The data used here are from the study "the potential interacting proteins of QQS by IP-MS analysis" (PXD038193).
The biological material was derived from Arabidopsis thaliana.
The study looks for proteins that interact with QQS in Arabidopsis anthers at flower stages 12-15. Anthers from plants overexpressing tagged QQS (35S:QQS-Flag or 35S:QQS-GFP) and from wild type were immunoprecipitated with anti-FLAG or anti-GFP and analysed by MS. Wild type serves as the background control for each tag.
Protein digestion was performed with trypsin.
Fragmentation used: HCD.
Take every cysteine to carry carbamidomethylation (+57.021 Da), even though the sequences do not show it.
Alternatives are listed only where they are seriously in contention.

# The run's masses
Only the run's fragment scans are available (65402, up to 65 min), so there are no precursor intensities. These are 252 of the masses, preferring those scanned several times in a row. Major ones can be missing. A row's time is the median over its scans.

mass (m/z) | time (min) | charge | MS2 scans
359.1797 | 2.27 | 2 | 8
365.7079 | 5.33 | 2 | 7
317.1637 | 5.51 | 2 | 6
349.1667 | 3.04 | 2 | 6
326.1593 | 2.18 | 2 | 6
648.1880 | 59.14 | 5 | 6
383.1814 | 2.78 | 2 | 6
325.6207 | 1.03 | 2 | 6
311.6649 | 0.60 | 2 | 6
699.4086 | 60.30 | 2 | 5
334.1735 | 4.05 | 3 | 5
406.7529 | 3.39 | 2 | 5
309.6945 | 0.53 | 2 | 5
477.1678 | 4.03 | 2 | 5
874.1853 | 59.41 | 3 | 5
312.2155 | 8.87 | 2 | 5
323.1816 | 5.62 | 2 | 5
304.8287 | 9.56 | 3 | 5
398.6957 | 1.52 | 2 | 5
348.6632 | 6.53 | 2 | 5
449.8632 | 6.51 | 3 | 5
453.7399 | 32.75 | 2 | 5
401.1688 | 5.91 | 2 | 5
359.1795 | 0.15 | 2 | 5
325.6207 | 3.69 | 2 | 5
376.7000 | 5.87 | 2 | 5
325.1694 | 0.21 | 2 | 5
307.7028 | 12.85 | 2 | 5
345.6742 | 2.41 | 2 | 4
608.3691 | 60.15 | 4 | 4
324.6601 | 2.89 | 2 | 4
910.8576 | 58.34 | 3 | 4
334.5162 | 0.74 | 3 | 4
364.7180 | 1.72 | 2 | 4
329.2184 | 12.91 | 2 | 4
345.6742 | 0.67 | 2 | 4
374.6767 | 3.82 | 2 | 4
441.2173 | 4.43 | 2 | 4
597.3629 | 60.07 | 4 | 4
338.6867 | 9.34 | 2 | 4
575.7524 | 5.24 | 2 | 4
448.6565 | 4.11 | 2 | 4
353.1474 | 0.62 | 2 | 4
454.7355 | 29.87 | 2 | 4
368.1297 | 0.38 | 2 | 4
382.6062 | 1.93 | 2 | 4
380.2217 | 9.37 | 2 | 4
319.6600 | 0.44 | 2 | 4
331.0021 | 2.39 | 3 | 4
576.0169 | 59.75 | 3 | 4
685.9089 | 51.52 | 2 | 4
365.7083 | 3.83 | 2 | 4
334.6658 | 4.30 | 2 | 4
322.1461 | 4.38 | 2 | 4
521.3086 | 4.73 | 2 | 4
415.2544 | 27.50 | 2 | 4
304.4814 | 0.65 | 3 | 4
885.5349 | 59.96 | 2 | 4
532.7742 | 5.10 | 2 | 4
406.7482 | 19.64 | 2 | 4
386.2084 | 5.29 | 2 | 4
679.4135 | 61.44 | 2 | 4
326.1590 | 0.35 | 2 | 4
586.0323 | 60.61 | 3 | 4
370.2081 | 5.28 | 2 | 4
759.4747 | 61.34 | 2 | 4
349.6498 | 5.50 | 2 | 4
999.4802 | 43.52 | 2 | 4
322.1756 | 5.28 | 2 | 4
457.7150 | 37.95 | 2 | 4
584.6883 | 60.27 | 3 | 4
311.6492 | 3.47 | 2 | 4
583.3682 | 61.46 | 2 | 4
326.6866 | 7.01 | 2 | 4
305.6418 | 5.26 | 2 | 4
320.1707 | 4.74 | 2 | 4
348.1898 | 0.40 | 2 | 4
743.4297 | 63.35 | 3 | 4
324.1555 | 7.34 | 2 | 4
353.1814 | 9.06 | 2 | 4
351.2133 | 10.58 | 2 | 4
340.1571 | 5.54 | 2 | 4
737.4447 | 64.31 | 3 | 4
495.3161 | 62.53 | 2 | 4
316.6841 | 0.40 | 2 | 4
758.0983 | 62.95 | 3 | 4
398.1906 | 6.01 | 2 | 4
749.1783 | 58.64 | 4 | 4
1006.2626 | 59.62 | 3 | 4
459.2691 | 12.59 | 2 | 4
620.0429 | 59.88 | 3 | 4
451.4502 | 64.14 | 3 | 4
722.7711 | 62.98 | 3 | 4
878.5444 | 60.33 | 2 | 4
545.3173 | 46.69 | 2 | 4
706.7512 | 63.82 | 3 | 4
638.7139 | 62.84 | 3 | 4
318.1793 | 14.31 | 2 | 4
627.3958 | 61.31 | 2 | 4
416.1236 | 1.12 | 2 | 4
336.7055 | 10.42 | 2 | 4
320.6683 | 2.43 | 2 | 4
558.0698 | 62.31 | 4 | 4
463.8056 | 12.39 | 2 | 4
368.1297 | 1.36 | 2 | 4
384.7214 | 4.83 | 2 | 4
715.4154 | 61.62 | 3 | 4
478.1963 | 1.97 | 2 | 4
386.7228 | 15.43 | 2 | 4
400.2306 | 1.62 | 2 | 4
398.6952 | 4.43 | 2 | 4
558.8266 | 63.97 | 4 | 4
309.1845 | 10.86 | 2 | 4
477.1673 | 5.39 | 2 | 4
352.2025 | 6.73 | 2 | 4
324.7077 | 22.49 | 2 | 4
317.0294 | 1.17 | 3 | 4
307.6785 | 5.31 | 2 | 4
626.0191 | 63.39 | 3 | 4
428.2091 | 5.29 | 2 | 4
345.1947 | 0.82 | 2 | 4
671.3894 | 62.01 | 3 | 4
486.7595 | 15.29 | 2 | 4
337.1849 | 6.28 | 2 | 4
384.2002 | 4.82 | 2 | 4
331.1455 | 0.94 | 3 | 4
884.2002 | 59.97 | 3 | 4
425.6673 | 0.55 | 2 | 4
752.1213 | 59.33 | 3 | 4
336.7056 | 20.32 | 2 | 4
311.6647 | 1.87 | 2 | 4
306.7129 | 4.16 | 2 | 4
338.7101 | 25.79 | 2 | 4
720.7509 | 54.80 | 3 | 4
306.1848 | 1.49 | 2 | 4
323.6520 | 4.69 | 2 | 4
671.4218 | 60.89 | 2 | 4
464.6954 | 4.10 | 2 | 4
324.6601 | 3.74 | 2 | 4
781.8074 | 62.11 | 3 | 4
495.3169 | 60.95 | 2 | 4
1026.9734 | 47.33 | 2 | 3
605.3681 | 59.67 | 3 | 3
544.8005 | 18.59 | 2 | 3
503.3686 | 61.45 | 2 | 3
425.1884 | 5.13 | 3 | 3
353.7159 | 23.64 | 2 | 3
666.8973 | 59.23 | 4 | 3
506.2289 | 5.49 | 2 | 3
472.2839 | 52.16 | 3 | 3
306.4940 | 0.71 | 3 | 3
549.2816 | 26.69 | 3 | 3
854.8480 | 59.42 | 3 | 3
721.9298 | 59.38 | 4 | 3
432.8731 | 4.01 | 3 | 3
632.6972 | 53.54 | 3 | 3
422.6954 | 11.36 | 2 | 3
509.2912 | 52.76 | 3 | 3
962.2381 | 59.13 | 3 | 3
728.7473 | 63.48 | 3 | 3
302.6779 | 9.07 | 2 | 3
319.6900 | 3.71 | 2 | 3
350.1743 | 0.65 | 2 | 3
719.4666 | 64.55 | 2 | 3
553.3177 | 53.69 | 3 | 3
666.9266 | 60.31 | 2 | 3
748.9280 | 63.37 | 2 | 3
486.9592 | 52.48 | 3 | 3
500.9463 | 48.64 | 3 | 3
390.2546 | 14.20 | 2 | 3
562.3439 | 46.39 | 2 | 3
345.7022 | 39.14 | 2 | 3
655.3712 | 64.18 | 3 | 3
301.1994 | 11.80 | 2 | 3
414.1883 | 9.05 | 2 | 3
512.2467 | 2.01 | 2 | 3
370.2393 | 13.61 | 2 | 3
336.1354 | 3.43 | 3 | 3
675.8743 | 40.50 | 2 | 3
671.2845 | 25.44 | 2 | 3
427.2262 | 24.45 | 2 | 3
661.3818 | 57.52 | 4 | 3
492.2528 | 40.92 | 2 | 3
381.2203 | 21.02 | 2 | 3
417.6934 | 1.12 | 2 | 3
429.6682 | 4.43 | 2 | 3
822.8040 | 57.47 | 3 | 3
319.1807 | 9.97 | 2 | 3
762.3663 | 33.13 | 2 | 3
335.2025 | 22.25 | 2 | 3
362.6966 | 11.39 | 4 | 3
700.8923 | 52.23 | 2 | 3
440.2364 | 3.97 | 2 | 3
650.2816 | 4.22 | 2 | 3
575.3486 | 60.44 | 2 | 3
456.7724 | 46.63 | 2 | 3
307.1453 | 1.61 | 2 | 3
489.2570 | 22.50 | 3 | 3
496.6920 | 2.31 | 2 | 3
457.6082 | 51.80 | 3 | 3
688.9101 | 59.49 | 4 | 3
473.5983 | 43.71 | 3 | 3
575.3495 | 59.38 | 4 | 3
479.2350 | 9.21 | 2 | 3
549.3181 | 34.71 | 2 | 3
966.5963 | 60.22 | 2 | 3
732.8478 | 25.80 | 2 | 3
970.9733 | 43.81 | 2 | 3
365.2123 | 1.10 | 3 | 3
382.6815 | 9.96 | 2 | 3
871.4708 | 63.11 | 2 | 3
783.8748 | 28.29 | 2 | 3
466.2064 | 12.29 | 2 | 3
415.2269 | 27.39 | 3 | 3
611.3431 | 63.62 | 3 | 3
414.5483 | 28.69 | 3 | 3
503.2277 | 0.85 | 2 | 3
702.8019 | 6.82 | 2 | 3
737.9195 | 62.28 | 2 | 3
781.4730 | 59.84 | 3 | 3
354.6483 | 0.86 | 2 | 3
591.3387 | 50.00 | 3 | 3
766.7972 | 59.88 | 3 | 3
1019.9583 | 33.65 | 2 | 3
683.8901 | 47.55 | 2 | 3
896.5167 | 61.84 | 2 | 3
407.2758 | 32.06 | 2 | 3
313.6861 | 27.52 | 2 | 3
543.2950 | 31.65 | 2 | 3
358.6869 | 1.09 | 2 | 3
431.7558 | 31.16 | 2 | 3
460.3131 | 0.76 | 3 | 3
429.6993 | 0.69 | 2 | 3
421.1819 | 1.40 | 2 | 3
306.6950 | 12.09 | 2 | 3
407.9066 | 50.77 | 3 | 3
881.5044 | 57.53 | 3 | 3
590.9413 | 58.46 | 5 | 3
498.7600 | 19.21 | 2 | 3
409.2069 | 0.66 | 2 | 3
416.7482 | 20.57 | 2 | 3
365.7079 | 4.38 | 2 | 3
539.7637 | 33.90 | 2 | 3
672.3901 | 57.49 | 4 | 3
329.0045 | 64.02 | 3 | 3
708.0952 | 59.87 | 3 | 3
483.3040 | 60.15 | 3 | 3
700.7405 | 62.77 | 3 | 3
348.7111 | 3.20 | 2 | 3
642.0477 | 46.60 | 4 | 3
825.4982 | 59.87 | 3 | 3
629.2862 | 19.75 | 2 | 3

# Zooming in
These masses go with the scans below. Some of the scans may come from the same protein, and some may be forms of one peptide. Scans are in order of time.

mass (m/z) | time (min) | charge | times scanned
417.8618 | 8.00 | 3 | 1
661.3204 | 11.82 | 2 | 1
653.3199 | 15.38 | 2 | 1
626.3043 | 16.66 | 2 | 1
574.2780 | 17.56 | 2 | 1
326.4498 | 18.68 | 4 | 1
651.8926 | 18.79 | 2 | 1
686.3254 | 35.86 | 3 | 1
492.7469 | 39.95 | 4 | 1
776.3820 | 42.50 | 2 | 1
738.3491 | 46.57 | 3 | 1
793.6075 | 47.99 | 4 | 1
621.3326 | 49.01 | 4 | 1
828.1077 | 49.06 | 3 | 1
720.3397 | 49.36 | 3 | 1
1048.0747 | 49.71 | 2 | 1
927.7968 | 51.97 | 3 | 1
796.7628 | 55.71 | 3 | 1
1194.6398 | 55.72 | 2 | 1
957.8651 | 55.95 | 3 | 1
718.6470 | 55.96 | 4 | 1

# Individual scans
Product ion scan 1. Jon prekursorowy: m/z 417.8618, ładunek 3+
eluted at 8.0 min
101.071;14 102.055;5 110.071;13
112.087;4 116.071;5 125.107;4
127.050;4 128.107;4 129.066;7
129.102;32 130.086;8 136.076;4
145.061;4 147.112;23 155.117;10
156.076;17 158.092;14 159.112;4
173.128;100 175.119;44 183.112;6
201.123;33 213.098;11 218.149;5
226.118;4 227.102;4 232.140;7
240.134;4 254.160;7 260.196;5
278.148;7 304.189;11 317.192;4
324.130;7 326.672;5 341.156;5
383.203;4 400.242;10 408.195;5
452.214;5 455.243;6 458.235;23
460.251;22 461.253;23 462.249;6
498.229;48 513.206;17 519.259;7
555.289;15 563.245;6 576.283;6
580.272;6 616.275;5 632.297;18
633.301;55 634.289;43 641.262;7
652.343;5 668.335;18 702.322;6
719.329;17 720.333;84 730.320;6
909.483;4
Ion assignments:
- 156.076: y1
- 213.098: y2
- 341.156: y3
- 513.206: y5
- 641.262: y7
- 254.160: b2
- 383.203: b3
- 498.229: b4
- 668.335: b6
- 324.130: y3-NH3
- 101.071: Q immonium
- 102.055: E immonium
- 110.071: H immonium
- 112.087: R-NH3 immonium
Putative peptide: RPEDIGAGDQGH
How sure: almost certain, 99%
Competing matches: n/a
Source protein: S-adenosylmethionine synthase 2 (SAM2, P17562)

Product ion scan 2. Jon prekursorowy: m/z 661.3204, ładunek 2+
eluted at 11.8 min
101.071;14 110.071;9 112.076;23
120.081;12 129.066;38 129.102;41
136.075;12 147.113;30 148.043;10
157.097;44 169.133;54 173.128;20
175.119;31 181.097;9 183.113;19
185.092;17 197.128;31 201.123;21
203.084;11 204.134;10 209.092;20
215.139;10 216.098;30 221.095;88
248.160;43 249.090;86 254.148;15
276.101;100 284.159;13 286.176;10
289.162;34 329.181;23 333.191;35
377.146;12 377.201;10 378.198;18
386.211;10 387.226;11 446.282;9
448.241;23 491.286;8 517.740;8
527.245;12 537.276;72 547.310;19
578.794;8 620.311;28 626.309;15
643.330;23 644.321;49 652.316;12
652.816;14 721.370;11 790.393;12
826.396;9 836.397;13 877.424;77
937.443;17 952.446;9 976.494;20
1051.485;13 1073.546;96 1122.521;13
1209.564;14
Ion assignments:
- 147.113: y1
- 248.160: y2
- 377.201: y3
- 448.241: y4
- 547.310: y5
- 790.393: y7
- 877.424: y8
- 976.494: y9
- 1073.546: y10
- 537.276: y10 2+
- 249.090: b2
- 129.102: y1-H2O
- 644.321: y6-H2O
- 578.794: y11-H2O 2+
- 185.092: b2-CH4SO
- 221.095: a2
- 652.316: p-H2O 2+
- 169.133: int PV-CO
- 197.128: int PV
- 216.098: int SQ
- 284.159: int PVS
- 527.245: int PVSQD
- 626.309: int PVSQDV
- 101.071: Q immonium
- 652.816: p-H2O 2+ M+1
Putative peptide: M[Oxidation]TPVSQDVAETK
How sure: almost certain, 99%
Competing matches: n/a
Source protein: UTP--glucose-1-phosphate uridylyltransferase 2 (UGP2, Q9M9P3)

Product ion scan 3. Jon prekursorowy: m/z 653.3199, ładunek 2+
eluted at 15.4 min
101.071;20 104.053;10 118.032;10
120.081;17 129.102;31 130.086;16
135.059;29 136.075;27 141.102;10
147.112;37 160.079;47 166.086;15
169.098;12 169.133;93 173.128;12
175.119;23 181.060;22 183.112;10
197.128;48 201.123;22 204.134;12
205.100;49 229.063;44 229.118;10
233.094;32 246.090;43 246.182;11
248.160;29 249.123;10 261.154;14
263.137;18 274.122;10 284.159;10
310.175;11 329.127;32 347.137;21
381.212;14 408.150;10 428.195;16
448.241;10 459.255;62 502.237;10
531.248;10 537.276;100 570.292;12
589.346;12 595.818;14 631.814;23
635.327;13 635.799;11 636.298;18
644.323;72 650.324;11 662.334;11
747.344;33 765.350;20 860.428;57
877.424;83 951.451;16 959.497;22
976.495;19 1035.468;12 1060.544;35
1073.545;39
Relative to scan 2, the neutral mass is about 16.00 Da lighter. Shared peaks include that scan's y1, y2, y4, y8, y9, y10 and y10 2+. Moved by the same mass: scan 2's b2 to 233.094.
Ion assignments:
- 147.112: y1
- 248.160: y2
- 448.241: y4
- 662.334: y6
- 877.424: y8
- 976.495: y9
- 1073.545: y10
- 537.276: y10 2+
- 233.094: b2
- 129.102: y1-H2O
- 130.086: y1-NH3
- 205.100: a2
- 284.159: int PVS
- 101.071: Q immonium
- 104.053: M immonium
Putative peptide: MTPVSQDVAETK
How sure: almost certain, 99%
Competing matches: n/a
Source protein: UTP--glucose-1-phosphate uridylyltransferase 2 (UGP2, Q9M9P3)

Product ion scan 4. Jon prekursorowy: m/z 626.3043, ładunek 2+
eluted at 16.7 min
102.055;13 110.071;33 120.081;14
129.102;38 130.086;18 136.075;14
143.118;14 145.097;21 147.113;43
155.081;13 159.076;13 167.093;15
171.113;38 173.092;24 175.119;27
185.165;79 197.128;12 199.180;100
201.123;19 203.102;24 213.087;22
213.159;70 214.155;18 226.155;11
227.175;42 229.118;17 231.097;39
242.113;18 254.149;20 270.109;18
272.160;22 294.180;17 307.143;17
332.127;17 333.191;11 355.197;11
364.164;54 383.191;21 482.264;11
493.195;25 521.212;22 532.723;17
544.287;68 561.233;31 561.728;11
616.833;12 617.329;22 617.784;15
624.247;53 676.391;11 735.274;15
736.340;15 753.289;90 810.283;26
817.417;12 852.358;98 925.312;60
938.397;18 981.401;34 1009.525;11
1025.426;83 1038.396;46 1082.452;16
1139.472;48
Ion assignments:
- 175.119: y1
- 736.340: y6
- 938.397: y8
- 1025.426: y9
- 227.175: b2
- 199.180: a2
- 617.784: p-NH3 2+
- 102.055: E immonium
- 120.081: F immonium
Putative peptide: ILSSDNEGNFR
How sure: highly likely, 90%
Competing matches: n/a
Source protein: RNA demethylase ALKBH10B (ALKBH10B, Q9ZT92)

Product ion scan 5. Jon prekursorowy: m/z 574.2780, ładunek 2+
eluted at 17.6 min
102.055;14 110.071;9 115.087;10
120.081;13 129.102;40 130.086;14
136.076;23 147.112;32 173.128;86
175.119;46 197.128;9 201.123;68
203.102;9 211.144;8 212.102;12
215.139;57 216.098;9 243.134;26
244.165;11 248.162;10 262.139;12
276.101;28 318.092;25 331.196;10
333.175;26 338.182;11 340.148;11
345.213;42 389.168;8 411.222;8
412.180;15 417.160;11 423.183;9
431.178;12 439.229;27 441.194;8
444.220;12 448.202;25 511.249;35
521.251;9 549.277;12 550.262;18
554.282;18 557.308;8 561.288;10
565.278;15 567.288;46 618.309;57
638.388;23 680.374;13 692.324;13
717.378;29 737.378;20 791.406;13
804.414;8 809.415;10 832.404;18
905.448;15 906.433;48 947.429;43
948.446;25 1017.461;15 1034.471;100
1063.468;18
Ion assignments:
- 147.112: y1
- 262.139: y2
- 333.175: y3
- 448.202: y4
- 561.288: y5
- 618.309: y6
- 717.378: y7
- 832.404: y8
- 947.429: y9
- 1034.471: y10
- 201.123: b2
- 431.178: b4
- 129.102: y1-H2O
- 130.086: y1-NH3
- 173.128: a2
- 565.278: p-H2O 2+
- 318.092: int SDD
- 417.160: int SDDV
Putative peptide: ISDDVGLDADK
How sure: almost certain, 99%
Competing matches: n/a
Source protein: S-adenosylmethionine synthase 2 (SAM2, P17562)

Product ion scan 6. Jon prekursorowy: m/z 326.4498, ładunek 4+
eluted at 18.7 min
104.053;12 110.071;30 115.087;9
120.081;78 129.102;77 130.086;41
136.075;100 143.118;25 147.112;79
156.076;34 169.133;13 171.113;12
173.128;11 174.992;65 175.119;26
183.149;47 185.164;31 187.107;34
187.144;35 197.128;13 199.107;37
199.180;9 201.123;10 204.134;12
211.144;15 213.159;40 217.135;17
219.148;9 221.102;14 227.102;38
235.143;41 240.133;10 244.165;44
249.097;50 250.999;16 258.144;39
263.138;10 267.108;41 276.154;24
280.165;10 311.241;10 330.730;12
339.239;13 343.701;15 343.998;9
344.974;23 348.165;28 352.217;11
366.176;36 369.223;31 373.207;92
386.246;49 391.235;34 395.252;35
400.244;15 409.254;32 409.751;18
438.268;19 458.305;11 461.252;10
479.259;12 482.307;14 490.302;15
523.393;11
Ion assignments:
- 147.112: y1
- 276.154: y2
- 373.207: y3
- 187.107: y3 2+
- 267.108: b2
- 366.176: b3
- 479.259: b4
- 240.133: b4 2+
- 129.102: y1-H2O
- 130.086: y1-NH3
- 258.144: y2-H2O
- 249.097: b2-H2O
- 348.165: b3-H2O
- 461.252: b4-H2O
- 343.701: b6-H2O 2+
- 400.244: b7-H2O 2+
- 339.239: int IKP
- 110.071: H immonium
Putative peptide: EHVIKPIIPEK
How sure: almost certain, 99%
Competing matches: n/a
Source protein: S-adenosylmethionine synthase 2 (SAM2, P17562)

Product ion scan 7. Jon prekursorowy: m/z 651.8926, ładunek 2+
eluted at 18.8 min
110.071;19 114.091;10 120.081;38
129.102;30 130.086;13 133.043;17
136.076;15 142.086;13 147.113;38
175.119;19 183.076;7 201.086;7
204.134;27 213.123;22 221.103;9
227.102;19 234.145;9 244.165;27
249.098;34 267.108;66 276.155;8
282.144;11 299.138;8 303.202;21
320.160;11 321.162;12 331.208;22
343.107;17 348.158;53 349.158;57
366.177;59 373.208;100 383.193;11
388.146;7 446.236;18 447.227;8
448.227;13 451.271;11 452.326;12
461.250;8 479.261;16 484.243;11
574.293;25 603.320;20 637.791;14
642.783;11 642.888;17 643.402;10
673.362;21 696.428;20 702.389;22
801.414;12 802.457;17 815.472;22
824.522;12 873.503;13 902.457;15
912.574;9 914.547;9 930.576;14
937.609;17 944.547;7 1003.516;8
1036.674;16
Same neutral mass as scan 6, at another charge and at about the same time. The peaks in common include that scan's b2, b3, b4, y1, y2 and y3.
Ion assignments:
- 147.113: y1
- 276.155: y2
- 373.208: y3
- 696.428: y6
- 824.522: y7
- 937.609: y8
- 1036.674: y9
- 267.108: b2
- 366.177: b3
- 479.261: b4
- 930.576: b8
- 129.102: y1-H2O
- 130.086: y1-NH3
- 249.098: b2-H2O
- 461.250: b4-H2O
- 912.574: b8-H2O
- 642.888: p-H2O 2+
- 452.326: int IKPI
- 110.071: H immonium
Putative peptide: EHVIKPIIPEK
How sure: almost certain, 99%
Competing matches: n/a
Source protein: S-adenosylmethionine synthase 2 (SAM2, P17562)

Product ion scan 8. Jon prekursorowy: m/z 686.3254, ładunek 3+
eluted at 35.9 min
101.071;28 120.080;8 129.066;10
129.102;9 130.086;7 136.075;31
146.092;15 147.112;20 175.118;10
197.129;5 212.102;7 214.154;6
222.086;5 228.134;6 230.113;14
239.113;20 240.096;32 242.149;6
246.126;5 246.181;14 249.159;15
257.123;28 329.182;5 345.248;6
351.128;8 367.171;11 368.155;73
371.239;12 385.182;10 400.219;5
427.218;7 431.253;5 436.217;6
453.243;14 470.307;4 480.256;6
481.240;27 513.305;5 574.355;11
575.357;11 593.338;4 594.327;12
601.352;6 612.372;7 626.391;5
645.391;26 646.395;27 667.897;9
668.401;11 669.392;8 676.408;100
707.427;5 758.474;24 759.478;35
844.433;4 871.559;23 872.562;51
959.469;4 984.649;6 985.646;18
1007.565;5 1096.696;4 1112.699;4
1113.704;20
Ion assignments:
- 175.118: y1
- 371.239: y3
- 470.307: y4
- 601.352: y5
- 844.433: y8
- 959.469: y9
- 230.113: b2
- 329.182: b3
- 212.102: b2-H2O
- 101.071: Q immonium
- 136.075: Y immonium
Putative peptide: TQVTVEYYNDN[Deamidated]GAMVPVR
How sure: highly likely, 85%
Competing matches: anything else - less likely, 15%
Source protein: S-adenosylmethionine synthase 2 (SAM2, P17562)

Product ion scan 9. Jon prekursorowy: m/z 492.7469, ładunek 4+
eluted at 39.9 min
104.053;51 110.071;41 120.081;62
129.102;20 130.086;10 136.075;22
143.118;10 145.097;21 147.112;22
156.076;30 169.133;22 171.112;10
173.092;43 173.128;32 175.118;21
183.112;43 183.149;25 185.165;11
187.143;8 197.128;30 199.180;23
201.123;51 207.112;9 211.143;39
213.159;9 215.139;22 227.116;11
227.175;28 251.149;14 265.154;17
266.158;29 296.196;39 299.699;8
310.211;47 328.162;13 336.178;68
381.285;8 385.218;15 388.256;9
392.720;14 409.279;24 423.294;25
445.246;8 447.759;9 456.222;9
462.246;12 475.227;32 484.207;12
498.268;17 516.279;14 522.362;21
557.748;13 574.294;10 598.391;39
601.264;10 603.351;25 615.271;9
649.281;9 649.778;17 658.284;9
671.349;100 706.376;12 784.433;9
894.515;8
Ion assignments:
- 147.112: y1
- 385.218: y3
- 615.271: y5
- 557.748: y9 2+
- 601.264: y10 2+
- 658.284: y11 2+
- 197.128: b2
- 310.211: b3
- 409.279: b4
- 522.362: b5
- 129.102: y1-H2O
- 130.086: y1-NH3
- 266.158: y2-H2O
- 649.281: y11-H2O 2+
- 169.133: a2
- 381.285: a4
- 423.294: int PLVL
- 104.053: M immonium
- 110.071: H immonium
- 120.081: F immonium
Putative peptide: VPLVLMNSFNTHDDTHK
How sure: almost certain, 99%
Competing matches: n/a
Source protein: UTP--glucose-1-phosphate uridylyltransferase 2 (UGP2, Q9M9P3)

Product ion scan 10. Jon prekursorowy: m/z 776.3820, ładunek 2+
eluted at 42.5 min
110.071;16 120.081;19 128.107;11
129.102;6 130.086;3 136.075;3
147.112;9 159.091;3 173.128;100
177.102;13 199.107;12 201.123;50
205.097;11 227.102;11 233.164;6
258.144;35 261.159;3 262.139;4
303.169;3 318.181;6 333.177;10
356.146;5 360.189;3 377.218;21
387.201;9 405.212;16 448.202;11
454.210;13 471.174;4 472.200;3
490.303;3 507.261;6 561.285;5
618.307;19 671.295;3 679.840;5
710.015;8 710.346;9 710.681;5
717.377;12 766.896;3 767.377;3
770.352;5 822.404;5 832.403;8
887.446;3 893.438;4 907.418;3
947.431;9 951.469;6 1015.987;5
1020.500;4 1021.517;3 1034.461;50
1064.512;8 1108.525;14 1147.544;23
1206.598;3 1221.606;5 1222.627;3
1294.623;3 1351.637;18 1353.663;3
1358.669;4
Compared with scan 5, this peptide measures about 404.21 Da heavier. Shared peaks include that scan's y3, y4, y5, y6, y7, y8, y9 and y10.
Ion assignments:
- 147.112: y1
- 262.139: y2
- 333.177: y3
- 448.202: y4
- 561.285: y5
- 618.307: y6
- 717.377: y7
- 832.403: y8
- 947.431: y9
- 1034.461: y10
- 1147.544: y11
- 1294.623: y12
- 1351.637: y13
- 201.123: b2
- 258.144: b3
- 405.212: b4
- 129.102: y1-H2O
- 130.086: y1-NH3
- 387.201: b4-H2O
- 173.128: a2
- 377.218: a4
- 767.377: p-H2O 2+
- 177.102: int GF-CO
- 205.097: int GF
- 233.164: int FI-CO
- 261.159: int FI
- 318.181: int IGF
- 120.081: F immonium
Putative peptide: SIGFISDDVGLDADK
How sure: almost certain, 99%
Competing matches: n/a
Source protein: S-adenosylmethionine synthase 2 (SAM2, P17562)
Apparently also in the isolation window: VTPEEDSLVHISQASLDCTVK [z=3] - y4 507.261, y7 822.404, y8 893.438, y10 1108.525, y11 1221.606, y12 1358.669

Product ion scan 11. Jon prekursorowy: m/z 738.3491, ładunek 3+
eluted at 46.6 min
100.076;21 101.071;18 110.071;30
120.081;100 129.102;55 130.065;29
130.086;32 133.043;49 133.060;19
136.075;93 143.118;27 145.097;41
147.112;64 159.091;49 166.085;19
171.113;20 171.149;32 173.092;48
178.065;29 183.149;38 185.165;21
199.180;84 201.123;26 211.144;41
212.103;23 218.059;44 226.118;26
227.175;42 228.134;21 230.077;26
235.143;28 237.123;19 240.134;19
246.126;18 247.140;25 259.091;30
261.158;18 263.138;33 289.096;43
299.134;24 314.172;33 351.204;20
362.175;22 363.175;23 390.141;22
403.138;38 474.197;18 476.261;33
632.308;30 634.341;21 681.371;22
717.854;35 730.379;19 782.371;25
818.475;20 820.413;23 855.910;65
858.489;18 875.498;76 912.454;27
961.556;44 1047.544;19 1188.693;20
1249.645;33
Ion assignments:
- 147.112: y1
- 351.204: y3
- 261.158: y5 2+
- 875.498: y9
- 717.854: y14 2+
- 782.371: y15 2+
- 855.910: y16 2+
- 912.454: y17 2+
- 173.092: b2
- 390.141: b4
- 129.102: y1-H2O
- 130.086: y1-NH3
- 212.103: b3-H2O
- 145.097: a2
- 228.134: int GIG
- 110.071: H immonium
- 120.081: F immonium
- 133.043: C(cam) immonium
- 136.075: Y immonium
Putative peptide: ATGCIFEYDSGHPLGSGIGFK
How sure: highly likely, 90%
Competing matches: n/a
Source protein: Bifunctional dTDP-4-dehydrorhamnose 3,5-epimerase/dTDP-4-dehydrorhamnose reductase (NRS/ER, Q9LQ04)

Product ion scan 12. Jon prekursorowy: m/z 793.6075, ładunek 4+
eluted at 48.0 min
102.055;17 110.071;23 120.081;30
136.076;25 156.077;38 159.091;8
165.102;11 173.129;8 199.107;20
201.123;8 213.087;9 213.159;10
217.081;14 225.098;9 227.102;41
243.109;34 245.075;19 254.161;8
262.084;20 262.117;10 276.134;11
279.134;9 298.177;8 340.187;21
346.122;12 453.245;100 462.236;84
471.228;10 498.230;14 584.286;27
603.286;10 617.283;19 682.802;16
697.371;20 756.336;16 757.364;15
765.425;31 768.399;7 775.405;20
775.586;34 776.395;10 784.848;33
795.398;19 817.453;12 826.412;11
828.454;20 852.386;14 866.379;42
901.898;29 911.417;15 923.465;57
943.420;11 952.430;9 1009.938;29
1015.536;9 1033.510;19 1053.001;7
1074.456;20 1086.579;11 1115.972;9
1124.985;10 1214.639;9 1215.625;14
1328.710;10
Relative to scan 1, this peptide measures about 1919.84 Da heavier. Shared peaks include scan 1's b2, b4 and y1.
Ion assignments:
- 156.077: y1
- 243.109: y2
- 453.245: y4
- 584.286: y5
- 697.371: y6
- 826.412: y7
- 923.465: y8
- 462.236: y8 2+
- 254.161: b2
- 498.230: b4
- 911.417: b9
- 617.283: b12 2+
- 682.802: b13 2+
- 756.336: b14 2+
- 784.848: b15 2+
- 866.379: b16 2+
- 901.898: b17 2+
- 952.430: b18 2+
- 1009.938: b19 2+
- 1074.456: b20 2+
- 1124.985: b21 2+
- 225.098: y2-H2O
- 340.187: y6-H2O 2+
- 943.420: b18-H2O 2+
- 1115.972: b21-H2O 2+
- 173.129: int LS-CO
- 199.107: int TP
- 201.123: int LS
- 217.081: int TD
- 227.102: int PE
- 245.075: int ED
- 298.177: int PLS
- 346.122: int TDE
- 471.228: int PELM
- 102.055: E immonium
- 110.071: H immonium
- 120.081: F immonium
- 136.076: Y immonium
Putative peptide: RPEDIGAGDQGHMFGYATDETPELMPLSH
How sure: almost certain, 99%
Competing matches: n/a
Source protein: S-adenosylmethionine synthase 2 (SAM2, P17562)

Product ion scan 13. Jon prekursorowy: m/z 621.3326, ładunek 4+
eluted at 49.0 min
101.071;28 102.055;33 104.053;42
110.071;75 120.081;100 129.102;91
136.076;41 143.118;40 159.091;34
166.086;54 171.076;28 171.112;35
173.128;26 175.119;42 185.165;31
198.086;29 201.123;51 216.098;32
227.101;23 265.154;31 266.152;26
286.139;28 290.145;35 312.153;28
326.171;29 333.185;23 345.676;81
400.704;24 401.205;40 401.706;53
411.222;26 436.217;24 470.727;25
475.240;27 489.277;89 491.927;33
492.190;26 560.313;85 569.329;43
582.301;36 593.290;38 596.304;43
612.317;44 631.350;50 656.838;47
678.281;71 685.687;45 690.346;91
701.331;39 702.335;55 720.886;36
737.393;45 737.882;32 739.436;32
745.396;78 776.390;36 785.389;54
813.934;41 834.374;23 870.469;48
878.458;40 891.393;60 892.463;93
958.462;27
Ion assignments:
- 175.119: y1
- 333.185: y3
- 489.277: y5
- 560.313: y6
- 631.350: y7
- 745.396: y8
- 892.463: y9
- 656.838: y13 2+
- 720.886: y14 2+
- 813.934: y16 2+
- 878.458: y17 2+
- 685.687: y20 3+
- 216.098: b2
- 198.086: b2-H2O
- 312.153: b3-NH3
- 411.222: b4-NH3
- 596.304: b6-H2O
- 737.393: b14-H2O 2+
- 737.882: b14-NH3 2+
- 101.071: a1
- 286.139: int VAD
- 102.055: E immonium
- 110.071: H immonium
- 120.081: F immonium
Putative peptide: QSIVADIESVKPSHVFNAAGVTGR
How sure: almost certain, 99%
Competing matches: n/a
Source protein: Bifunctional dTDP-4-dehydrorhamnose 3,5-epimerase/dTDP-4-dehydrorhamnose reductase (NRS/ER, Q9LQ04)

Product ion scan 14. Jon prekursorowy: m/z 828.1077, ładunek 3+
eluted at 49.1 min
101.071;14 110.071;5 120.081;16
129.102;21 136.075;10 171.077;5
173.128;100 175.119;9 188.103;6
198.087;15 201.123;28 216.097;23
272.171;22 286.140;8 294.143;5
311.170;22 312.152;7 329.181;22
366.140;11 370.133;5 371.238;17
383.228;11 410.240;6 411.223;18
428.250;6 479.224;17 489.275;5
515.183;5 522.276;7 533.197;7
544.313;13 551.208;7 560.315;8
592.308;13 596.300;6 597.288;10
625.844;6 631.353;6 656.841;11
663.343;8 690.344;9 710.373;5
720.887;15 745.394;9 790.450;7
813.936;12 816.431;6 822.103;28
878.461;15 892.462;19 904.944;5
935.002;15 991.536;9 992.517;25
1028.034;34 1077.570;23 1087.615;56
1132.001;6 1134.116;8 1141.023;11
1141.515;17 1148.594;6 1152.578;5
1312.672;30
The same neutral mass as scan 13, in a different charge state and at about the same time. Shared peaks include scan 13's y6, y7, y8, y9, y13 2+, y14 2+, y16 2+ and y17 2+.
Ion assignments:
- 175.119: y1
- 489.275: y5
- 560.315: y6
- 631.353: y7
- 745.394: y8
- 892.462: y9
- 991.536: y10
- 1312.672: y13
- 656.841: y13 2+
- 720.887: y14 2+
- 813.936: y16 2+
- 878.461: y17 2+
- 935.002: y18 2+
- 992.517: y19 2+
- 1028.034: y20 2+
- 1077.570: y21 2+
- 1134.116: y22 2+
- 216.097: b2
- 329.181: b3
- 428.250: b4
- 198.087: b2-H2O
- 311.170: b3-H2O
- 312.152: b3-NH3
- 410.240: b4-H2O
- 411.223: b4-NH3
- 596.300: b6-H2O
- 597.288: b6-NH3
- 710.373: b7-NH3
- 101.071: a1
- 188.103: a2
- 822.103: p-H2O 3+
- 173.128: int SI-CO
- 201.123: int SI
- 286.140: int VAD
- 110.071: H immonium
- 120.081: F immonium
Putative peptide: QSIVADIESVKPSHVFNAAGVTGR
How sure: almost certain, 99%
Competing matches: n/a
Source protein: Bifunctional dTDP-4-dehydrorhamnose 3,5-epimerase/dTDP-4-dehydrorhamnose reductase (NRS/ER, Q9LQ04)

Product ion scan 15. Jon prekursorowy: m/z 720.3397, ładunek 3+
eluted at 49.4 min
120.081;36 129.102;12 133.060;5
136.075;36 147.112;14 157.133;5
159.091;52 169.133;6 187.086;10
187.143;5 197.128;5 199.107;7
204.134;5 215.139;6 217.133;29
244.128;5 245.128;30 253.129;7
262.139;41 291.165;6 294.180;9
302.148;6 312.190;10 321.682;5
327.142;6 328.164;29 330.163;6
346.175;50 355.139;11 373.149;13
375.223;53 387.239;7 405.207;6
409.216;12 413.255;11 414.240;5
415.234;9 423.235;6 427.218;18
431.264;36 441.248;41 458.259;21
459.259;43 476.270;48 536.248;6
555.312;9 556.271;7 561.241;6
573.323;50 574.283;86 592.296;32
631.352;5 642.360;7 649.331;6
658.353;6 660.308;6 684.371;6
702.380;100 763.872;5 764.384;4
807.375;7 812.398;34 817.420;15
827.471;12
Ion assignments:
- 147.112: y1
- 204.134: y2
- 291.165: y3
- 405.207: y4
- 536.248: y5
- 649.331: y6
- 817.420: y8
- 409.216: y8 2+
- 763.872: y15 2+
- 373.149: b3
- 129.102: y1-H2O
- 355.139: b3-H2O
- 415.234: int VFPA
- 561.241: int PPGHGD
- 120.081: F immonium
- 136.075: Y immonium
- 159.091: W immonium
Putative peptide: EGWYPPGHGDVFPALMNSGK
How sure: highly likely, 90%
Competing matches: n/a
Source protein: UTP--glucose-1-phosphate uridylyltransferase 2 (UGP2, Q9M9P3)

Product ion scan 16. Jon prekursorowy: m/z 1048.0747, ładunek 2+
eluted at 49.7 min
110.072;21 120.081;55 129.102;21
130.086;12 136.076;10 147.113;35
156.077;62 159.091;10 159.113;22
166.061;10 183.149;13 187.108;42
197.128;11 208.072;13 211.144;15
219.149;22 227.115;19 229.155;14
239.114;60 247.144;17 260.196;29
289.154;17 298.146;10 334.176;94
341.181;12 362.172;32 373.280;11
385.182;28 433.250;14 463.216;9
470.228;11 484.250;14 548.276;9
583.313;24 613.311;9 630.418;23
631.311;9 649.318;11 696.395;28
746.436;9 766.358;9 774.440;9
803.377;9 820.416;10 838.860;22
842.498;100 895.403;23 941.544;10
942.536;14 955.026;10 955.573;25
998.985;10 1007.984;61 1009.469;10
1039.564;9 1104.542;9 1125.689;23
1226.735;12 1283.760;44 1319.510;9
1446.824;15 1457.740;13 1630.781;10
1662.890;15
Ion assignments:
- 147.113: y1
- 260.196: y2
- 373.280: y3
- 630.418: y5
- 842.498: y7
- 955.573: y8
- 1125.689: y10
- 1226.735: y11
- 1283.760: y12
- 1446.824: y13
- 774.440: y14 2+
- 1662.890: y15
- 955.026: y17 2+
- 187.108: b2
- 334.176: b3
- 433.250: b4
- 548.276: b5
- 649.318: b6
- 129.102: y1-H2O
- 130.086: y1-NH3
- 631.311: b6-H2O
- 1009.469: b10-H2O
- 159.113: a2
- 1039.564: p-NH3 2+
- 183.149: int IP-CO
- 211.144: int IP
- 219.149: int VF-CO
- 247.144: int VF
- 341.181: int PDK
- 362.172: int FVD
- 463.216: int FVDT
- 470.228: int PDKE
- 696.395: int PDKEIL
- 120.081: F immonium
- 136.076: Y immonium
Putative peptide: SVFVDTYGTGLIPDKEILK
How sure: almost certain, 99%
Competing matches: n/a
Source protein: S-adenosylmethionine synthase 2 (SAM2, P17562)

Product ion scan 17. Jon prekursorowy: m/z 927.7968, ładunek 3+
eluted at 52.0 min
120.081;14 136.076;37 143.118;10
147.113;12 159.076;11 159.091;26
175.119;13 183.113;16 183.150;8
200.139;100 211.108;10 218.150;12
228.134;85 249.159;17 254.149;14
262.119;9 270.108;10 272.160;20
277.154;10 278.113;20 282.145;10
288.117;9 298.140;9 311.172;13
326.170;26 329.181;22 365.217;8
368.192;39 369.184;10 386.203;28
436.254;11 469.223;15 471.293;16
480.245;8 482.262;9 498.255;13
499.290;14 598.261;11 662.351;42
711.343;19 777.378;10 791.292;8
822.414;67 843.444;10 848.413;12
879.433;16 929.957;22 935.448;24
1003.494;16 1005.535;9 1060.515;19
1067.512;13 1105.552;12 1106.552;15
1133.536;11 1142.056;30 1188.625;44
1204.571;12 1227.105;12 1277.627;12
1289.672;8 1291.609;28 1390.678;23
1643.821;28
Ion assignments:
- 175.119: y1
- 469.223: y3
- 598.261: y4
- 711.343: y5
- 1067.512: y8
- 1204.571: y9
- 1291.609: y10
- 1390.678: y11
- 1643.821: y14
- 822.414: y14 2+
- 879.433: y15 2+
- 929.957: y16 2+
- 1003.494: y17 2+
- 1060.515: y18 2+
- 1142.056: y19 2+
- 1227.105: y21 2+
- 1277.627: y22 2+
- 228.134: b2
- 329.181: b3
- 386.203: b4
- 499.290: b5
- 662.351: b6
- 1133.536: y19-NH3 2+
- 211.108: b2-NH3
- 311.172: b3-H2O
- 368.192: b4-H2O
- 482.262: b5-NH3
- 200.139: a2
- 471.293: a5
- 159.076: int TG
- 249.159: int IY-CO
- 254.149: int PGV
- 262.119: int NF
- 272.160: int LTG
- 277.154: int IY
- 278.113: int YN
- 120.081: F immonium
- 136.076: Y immonium
Putative peptide: NLTGIYNFTNPGVVSHNEILEMYR
How sure: almost certain, 99%
Competing matches: n/a
Source protein: Bifunctional dTDP-4-dehydrorhamnose 3,5-epimerase/dTDP-4-dehydrorhamnose reductase (NRS/ER, Q9LQ04)

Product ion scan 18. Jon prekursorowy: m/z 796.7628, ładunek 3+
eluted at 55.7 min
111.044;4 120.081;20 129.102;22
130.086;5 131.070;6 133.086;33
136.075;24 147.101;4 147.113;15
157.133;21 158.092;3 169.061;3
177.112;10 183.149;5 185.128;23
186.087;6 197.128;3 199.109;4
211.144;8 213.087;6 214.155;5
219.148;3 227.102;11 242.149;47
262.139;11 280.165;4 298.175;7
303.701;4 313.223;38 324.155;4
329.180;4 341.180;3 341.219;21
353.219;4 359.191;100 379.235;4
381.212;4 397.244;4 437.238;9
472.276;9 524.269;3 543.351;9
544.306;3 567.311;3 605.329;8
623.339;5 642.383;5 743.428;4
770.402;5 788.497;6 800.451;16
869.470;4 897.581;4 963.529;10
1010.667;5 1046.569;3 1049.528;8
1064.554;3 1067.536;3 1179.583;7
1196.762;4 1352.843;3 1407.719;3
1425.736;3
Ion assignments:
- 147.113: y1
- 262.139: y2
- 359.191: y3
- 472.276: y4
- 642.383: y6
- 743.428: y7
- 800.451: y8
- 1064.554: y10
- 1179.583: y11
- 185.128: b2
- 242.149: b3
- 341.219: b4
- 567.311: b6
- 129.102: y1-H2O
- 130.086: y1-NH3
- 341.180: y3-H2O
- 524.269: y10-NH3 2+
- 1407.719: y13-H2O
- 157.133: a2
- 214.155: a3
- 313.223: a4
- 183.149: int PL-CO
- 197.128: int VP
- 199.109: int PE-CO
- 211.144: int PL
- 213.087: int PD
- 227.102: int PE
- 280.165: int PLS-H2O
- 298.175: int PLS
- 324.155: int PEP
- 329.180: int GTGL
- 397.244: int PLSV
- 437.238: int PEPL
- 623.339: int PEPLSV
- 120.081: F immonium
- 136.075: Y immonium
Putative peptide: AIGVPEPLSVFVDTYGTGLIPDK
How sure: almost certain, 99%
Competing matches: n/a
Source protein: S-adenosylmethionine synthase 2 (SAM2, P17562)

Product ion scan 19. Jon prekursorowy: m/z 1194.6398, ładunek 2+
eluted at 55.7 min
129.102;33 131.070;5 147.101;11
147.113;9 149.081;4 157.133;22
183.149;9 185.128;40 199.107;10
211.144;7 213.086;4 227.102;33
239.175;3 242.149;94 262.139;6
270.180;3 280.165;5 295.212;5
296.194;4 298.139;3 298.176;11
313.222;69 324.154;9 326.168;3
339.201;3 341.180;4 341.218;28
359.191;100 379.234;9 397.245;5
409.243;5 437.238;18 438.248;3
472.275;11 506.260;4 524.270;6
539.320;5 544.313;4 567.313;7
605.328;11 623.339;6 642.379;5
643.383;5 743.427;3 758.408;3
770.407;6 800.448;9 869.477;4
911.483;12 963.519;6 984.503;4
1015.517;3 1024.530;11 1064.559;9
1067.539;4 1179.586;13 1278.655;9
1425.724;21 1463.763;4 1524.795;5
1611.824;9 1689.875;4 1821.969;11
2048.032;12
Same neutral mass as scan 18, in a different charge state and at about the same time. Shared peaks include that scan's y2, y3, y4, y6, y7, y8, y10 and y11.
Ion assignments:
- 147.113: y1
- 262.139: y2
- 359.191: y3
- 472.275: y4
- 642.379: y6
- 743.427: y7
- 800.448: y8
- 963.519: y9
- 1064.559: y10
- 1179.586: y11
- 1278.655: y12
- 1425.724: y13
- 1524.795: y14
- 1611.824: y15
- 1821.969: y17
- 911.483: y17 2+
- 1024.530: y19 2+
- 185.128: b2
- 242.149: b3
- 341.218: b4
- 567.313: b6
- 129.102: y1-H2O
- 341.180: y3-H2O
- 1015.517: y19-H2O 2+
- 157.133: a2
- 313.222: a4
- 539.320: a6
- 183.149: int PL-CO
- 199.107: int PE-CO
- 211.144: int PL
- 213.086: int PD
- 227.102: int PE
- 270.180: int IGV
- 280.165: int PLS-H2O
- 298.176: int PLS
- 324.154: int PEP
- 326.168: int VPE
- 397.245: int PLSV
- 437.238: int PEPL
- 524.270: int PEPLS
- 544.313: int PLSVF
- 623.339: int PEPLSV
- 643.383: int PLSVFV
Putative peptide: AIGVPEPLSVFVDTYGTGLIPDK
How sure: almost certain, 99%
Competing matches: n/a
Source protein: S-adenosylmethionine synthase 2 (SAM2, P17562)

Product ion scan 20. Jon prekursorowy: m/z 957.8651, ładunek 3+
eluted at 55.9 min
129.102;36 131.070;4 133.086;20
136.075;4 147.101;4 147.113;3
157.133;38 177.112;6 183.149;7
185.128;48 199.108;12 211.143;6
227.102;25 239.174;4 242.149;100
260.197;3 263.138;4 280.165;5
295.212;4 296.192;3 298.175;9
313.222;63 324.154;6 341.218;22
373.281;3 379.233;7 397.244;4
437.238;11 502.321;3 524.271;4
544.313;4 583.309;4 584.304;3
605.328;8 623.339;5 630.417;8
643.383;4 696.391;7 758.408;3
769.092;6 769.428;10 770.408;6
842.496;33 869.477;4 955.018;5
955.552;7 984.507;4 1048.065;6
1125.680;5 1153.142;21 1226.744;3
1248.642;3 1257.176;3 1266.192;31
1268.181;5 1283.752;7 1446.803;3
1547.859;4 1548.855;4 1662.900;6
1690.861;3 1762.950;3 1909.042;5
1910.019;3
Compared with scan 18, the neutral mass is about 483.31 Da heavier. Recurring here: that scan's b2, b3, b4 and y1. Shifted by that mass: scan 18's y3 to 842.496 (y7 here), y6 to 1125.680 (y10 here), y7 to 1226.744 (y11 here), y8 to 1283.752 (y12 here), y10 to 1547.859 (y14 here).
Ion assignments:
- 147.113: y1
- 260.197: y2
- 373.281: y3
- 502.321: y4
- 630.417: y5
- 842.496: y7
- 1125.680: y10
- 1226.744: y11
- 1283.752: y12
- 1446.803: y13
- 1547.859: y14
- 1662.900: y15
- 1909.042: y17
- 955.018: y17 2+
- 1048.065: y19 2+
- 1153.142: y21 2+
- 1266.192: y23 2+
- 185.128: b2
- 242.149: b3
- 341.218: b4
- 129.102: y1-H2O
- 1257.176: y23-H2O 2+
- 157.133: a2
- 313.222: a4
- 183.149: int PL-CO
- 199.108: int PE-CO
- 211.143: int PL
- 227.102: int PE
- 280.165: int PLS-H2O
- 298.175: int PLS
- 324.154: int PEP
- 397.244: int PLSV
- 437.238: int PEPL
- 524.271: int PEPLS
- 544.313: int PLSVF
- 583.309: int PDKEI
- 623.339: int PEPLSV
- 643.383: int PLSVFV
- 696.391: int PDKEIL
- 136.075: Y immonium
- 1548.855: y14 M+1
Putative peptide: AIGVPEPLSVFVDTYGTGLIPDKEILK
How sure: almost certain, 99%
Competing matches: n/a
Source protein: S-adenosylmethionine synthase 2 (SAM2, P17562)

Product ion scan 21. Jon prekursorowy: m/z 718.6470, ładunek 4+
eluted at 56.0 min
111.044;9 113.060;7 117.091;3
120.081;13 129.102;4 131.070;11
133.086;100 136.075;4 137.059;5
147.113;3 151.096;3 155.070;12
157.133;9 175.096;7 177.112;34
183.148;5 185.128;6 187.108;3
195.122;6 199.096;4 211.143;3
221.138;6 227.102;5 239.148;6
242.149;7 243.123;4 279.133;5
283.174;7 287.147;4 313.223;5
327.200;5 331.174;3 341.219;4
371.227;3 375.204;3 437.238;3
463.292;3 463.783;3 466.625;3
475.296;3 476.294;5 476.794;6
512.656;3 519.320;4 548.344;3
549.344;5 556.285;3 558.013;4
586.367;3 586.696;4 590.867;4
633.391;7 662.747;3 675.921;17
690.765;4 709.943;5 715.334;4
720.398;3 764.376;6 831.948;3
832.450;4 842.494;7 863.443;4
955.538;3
The same neutral mass as scan 20, at another charge and at about the same time. Recurring here: that scan's b2, b3, b4, y1 and y7.
Ion assignments:
- 147.113: y1
- 842.494: y7
- 831.948: y15 2+
- 185.128: b2
- 242.149: b3
- 341.219: b4
- 129.102: y1-H2O
- 157.133: a2
- 313.223: a4
- 120.081: F immonium
- 136.075: Y immonium
- 832.450: y15 2+ M+1
Putative peptide: AIGVPEPLSVFVDTYGTGLIPDKEILK
How sure: about even, 50%
Competing matches: anything else - about even, 50%
Source protein: S-adenosylmethionine synthase 2 (SAM2, P17562), if the peptide is right

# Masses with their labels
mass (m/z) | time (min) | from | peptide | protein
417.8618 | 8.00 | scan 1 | RPEDIGAGDQGH | SAM2
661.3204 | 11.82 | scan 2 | M[Oxidation]TPVSQDVAETK | UGP2
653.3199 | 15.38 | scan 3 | MTPVSQDVAETK | UGP2
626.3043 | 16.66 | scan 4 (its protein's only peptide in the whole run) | ILSSDNEGNFR | ALKBH10B (rests on one peptide)
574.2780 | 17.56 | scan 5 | ISDDVGLDADK | SAM2
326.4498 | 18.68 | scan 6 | EHVIKPIIPEK | SAM2
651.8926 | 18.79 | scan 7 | EHVIKPIIPEK | SAM2
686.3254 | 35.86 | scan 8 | TQVTVEYYNDN[Deamidated]GAMVPVR | SAM2
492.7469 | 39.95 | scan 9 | VPLVLMNSFNTHDDTHK | UGP2
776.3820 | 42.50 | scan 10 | SIGFISDDVGLDADK | SAM2
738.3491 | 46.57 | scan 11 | ATGCIFEYDSGHPLGSGIGFK | NRS/ER
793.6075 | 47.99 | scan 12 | RPEDIGAGDQGHMFGYATDETPELMPLSH | SAM2
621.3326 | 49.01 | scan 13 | QSIVADIESVKPSHVFNAAGVTGR | NRS/ER
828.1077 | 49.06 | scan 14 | QSIVADIESVKPSHVFNAAGVTGR | NRS/ER
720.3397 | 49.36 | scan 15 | EGWYPPGHGDVFPALMNSGK | UGP2
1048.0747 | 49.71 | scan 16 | SVFVDTYGTGLIPDKEILK | SAM2
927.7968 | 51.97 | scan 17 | NLTGIYNFTNPGVVSHNEILEMYR | NRS/ER
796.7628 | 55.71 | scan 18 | AIGVPEPLSVFVDTYGTGLIPDK | SAM2
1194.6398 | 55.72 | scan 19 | AIGVPEPLSVFVDTYGTGLIPDK | SAM2
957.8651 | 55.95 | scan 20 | AIGVPEPLSVFVDTYGTGLIPDKEILK | SAM2
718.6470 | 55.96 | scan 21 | AIGVPEPLSVFVDTYGTGLIPDKEILK (uncertain) | SAM2, if the peptide is right

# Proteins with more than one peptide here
- Scans 1, 5, 6, 7, 8, 10, 12, 16, 18, 19 and 20: 9 peptides of S-adenosylmethionine synthase 2 (SAM2, P17562). These scans cover residues 75-89, 114-142, 170-187, 212-222 and 309-335 of its 393 residues. Scan 21 may belong here too.
- Scans 2, 3, 9 and 15: 3 peptides of UTP--glucose-1-phosphate uridylyltransferase 2 (UGP2, Q9M9P3). These scans cover residues 63-74, 129-145 and 185-204 of its 469 residues.
- Scans 11, 13, 14 and 17: 3 peptides of Bifunctional dTDP-4-dehydrorhamnose 3,5-epimerase/dTDP-4-dehydrorhamnose reductase (NRS/ER, Q9LQ04). These scans cover residues 50-73, 112-132 and 214-237 of its 301 residues.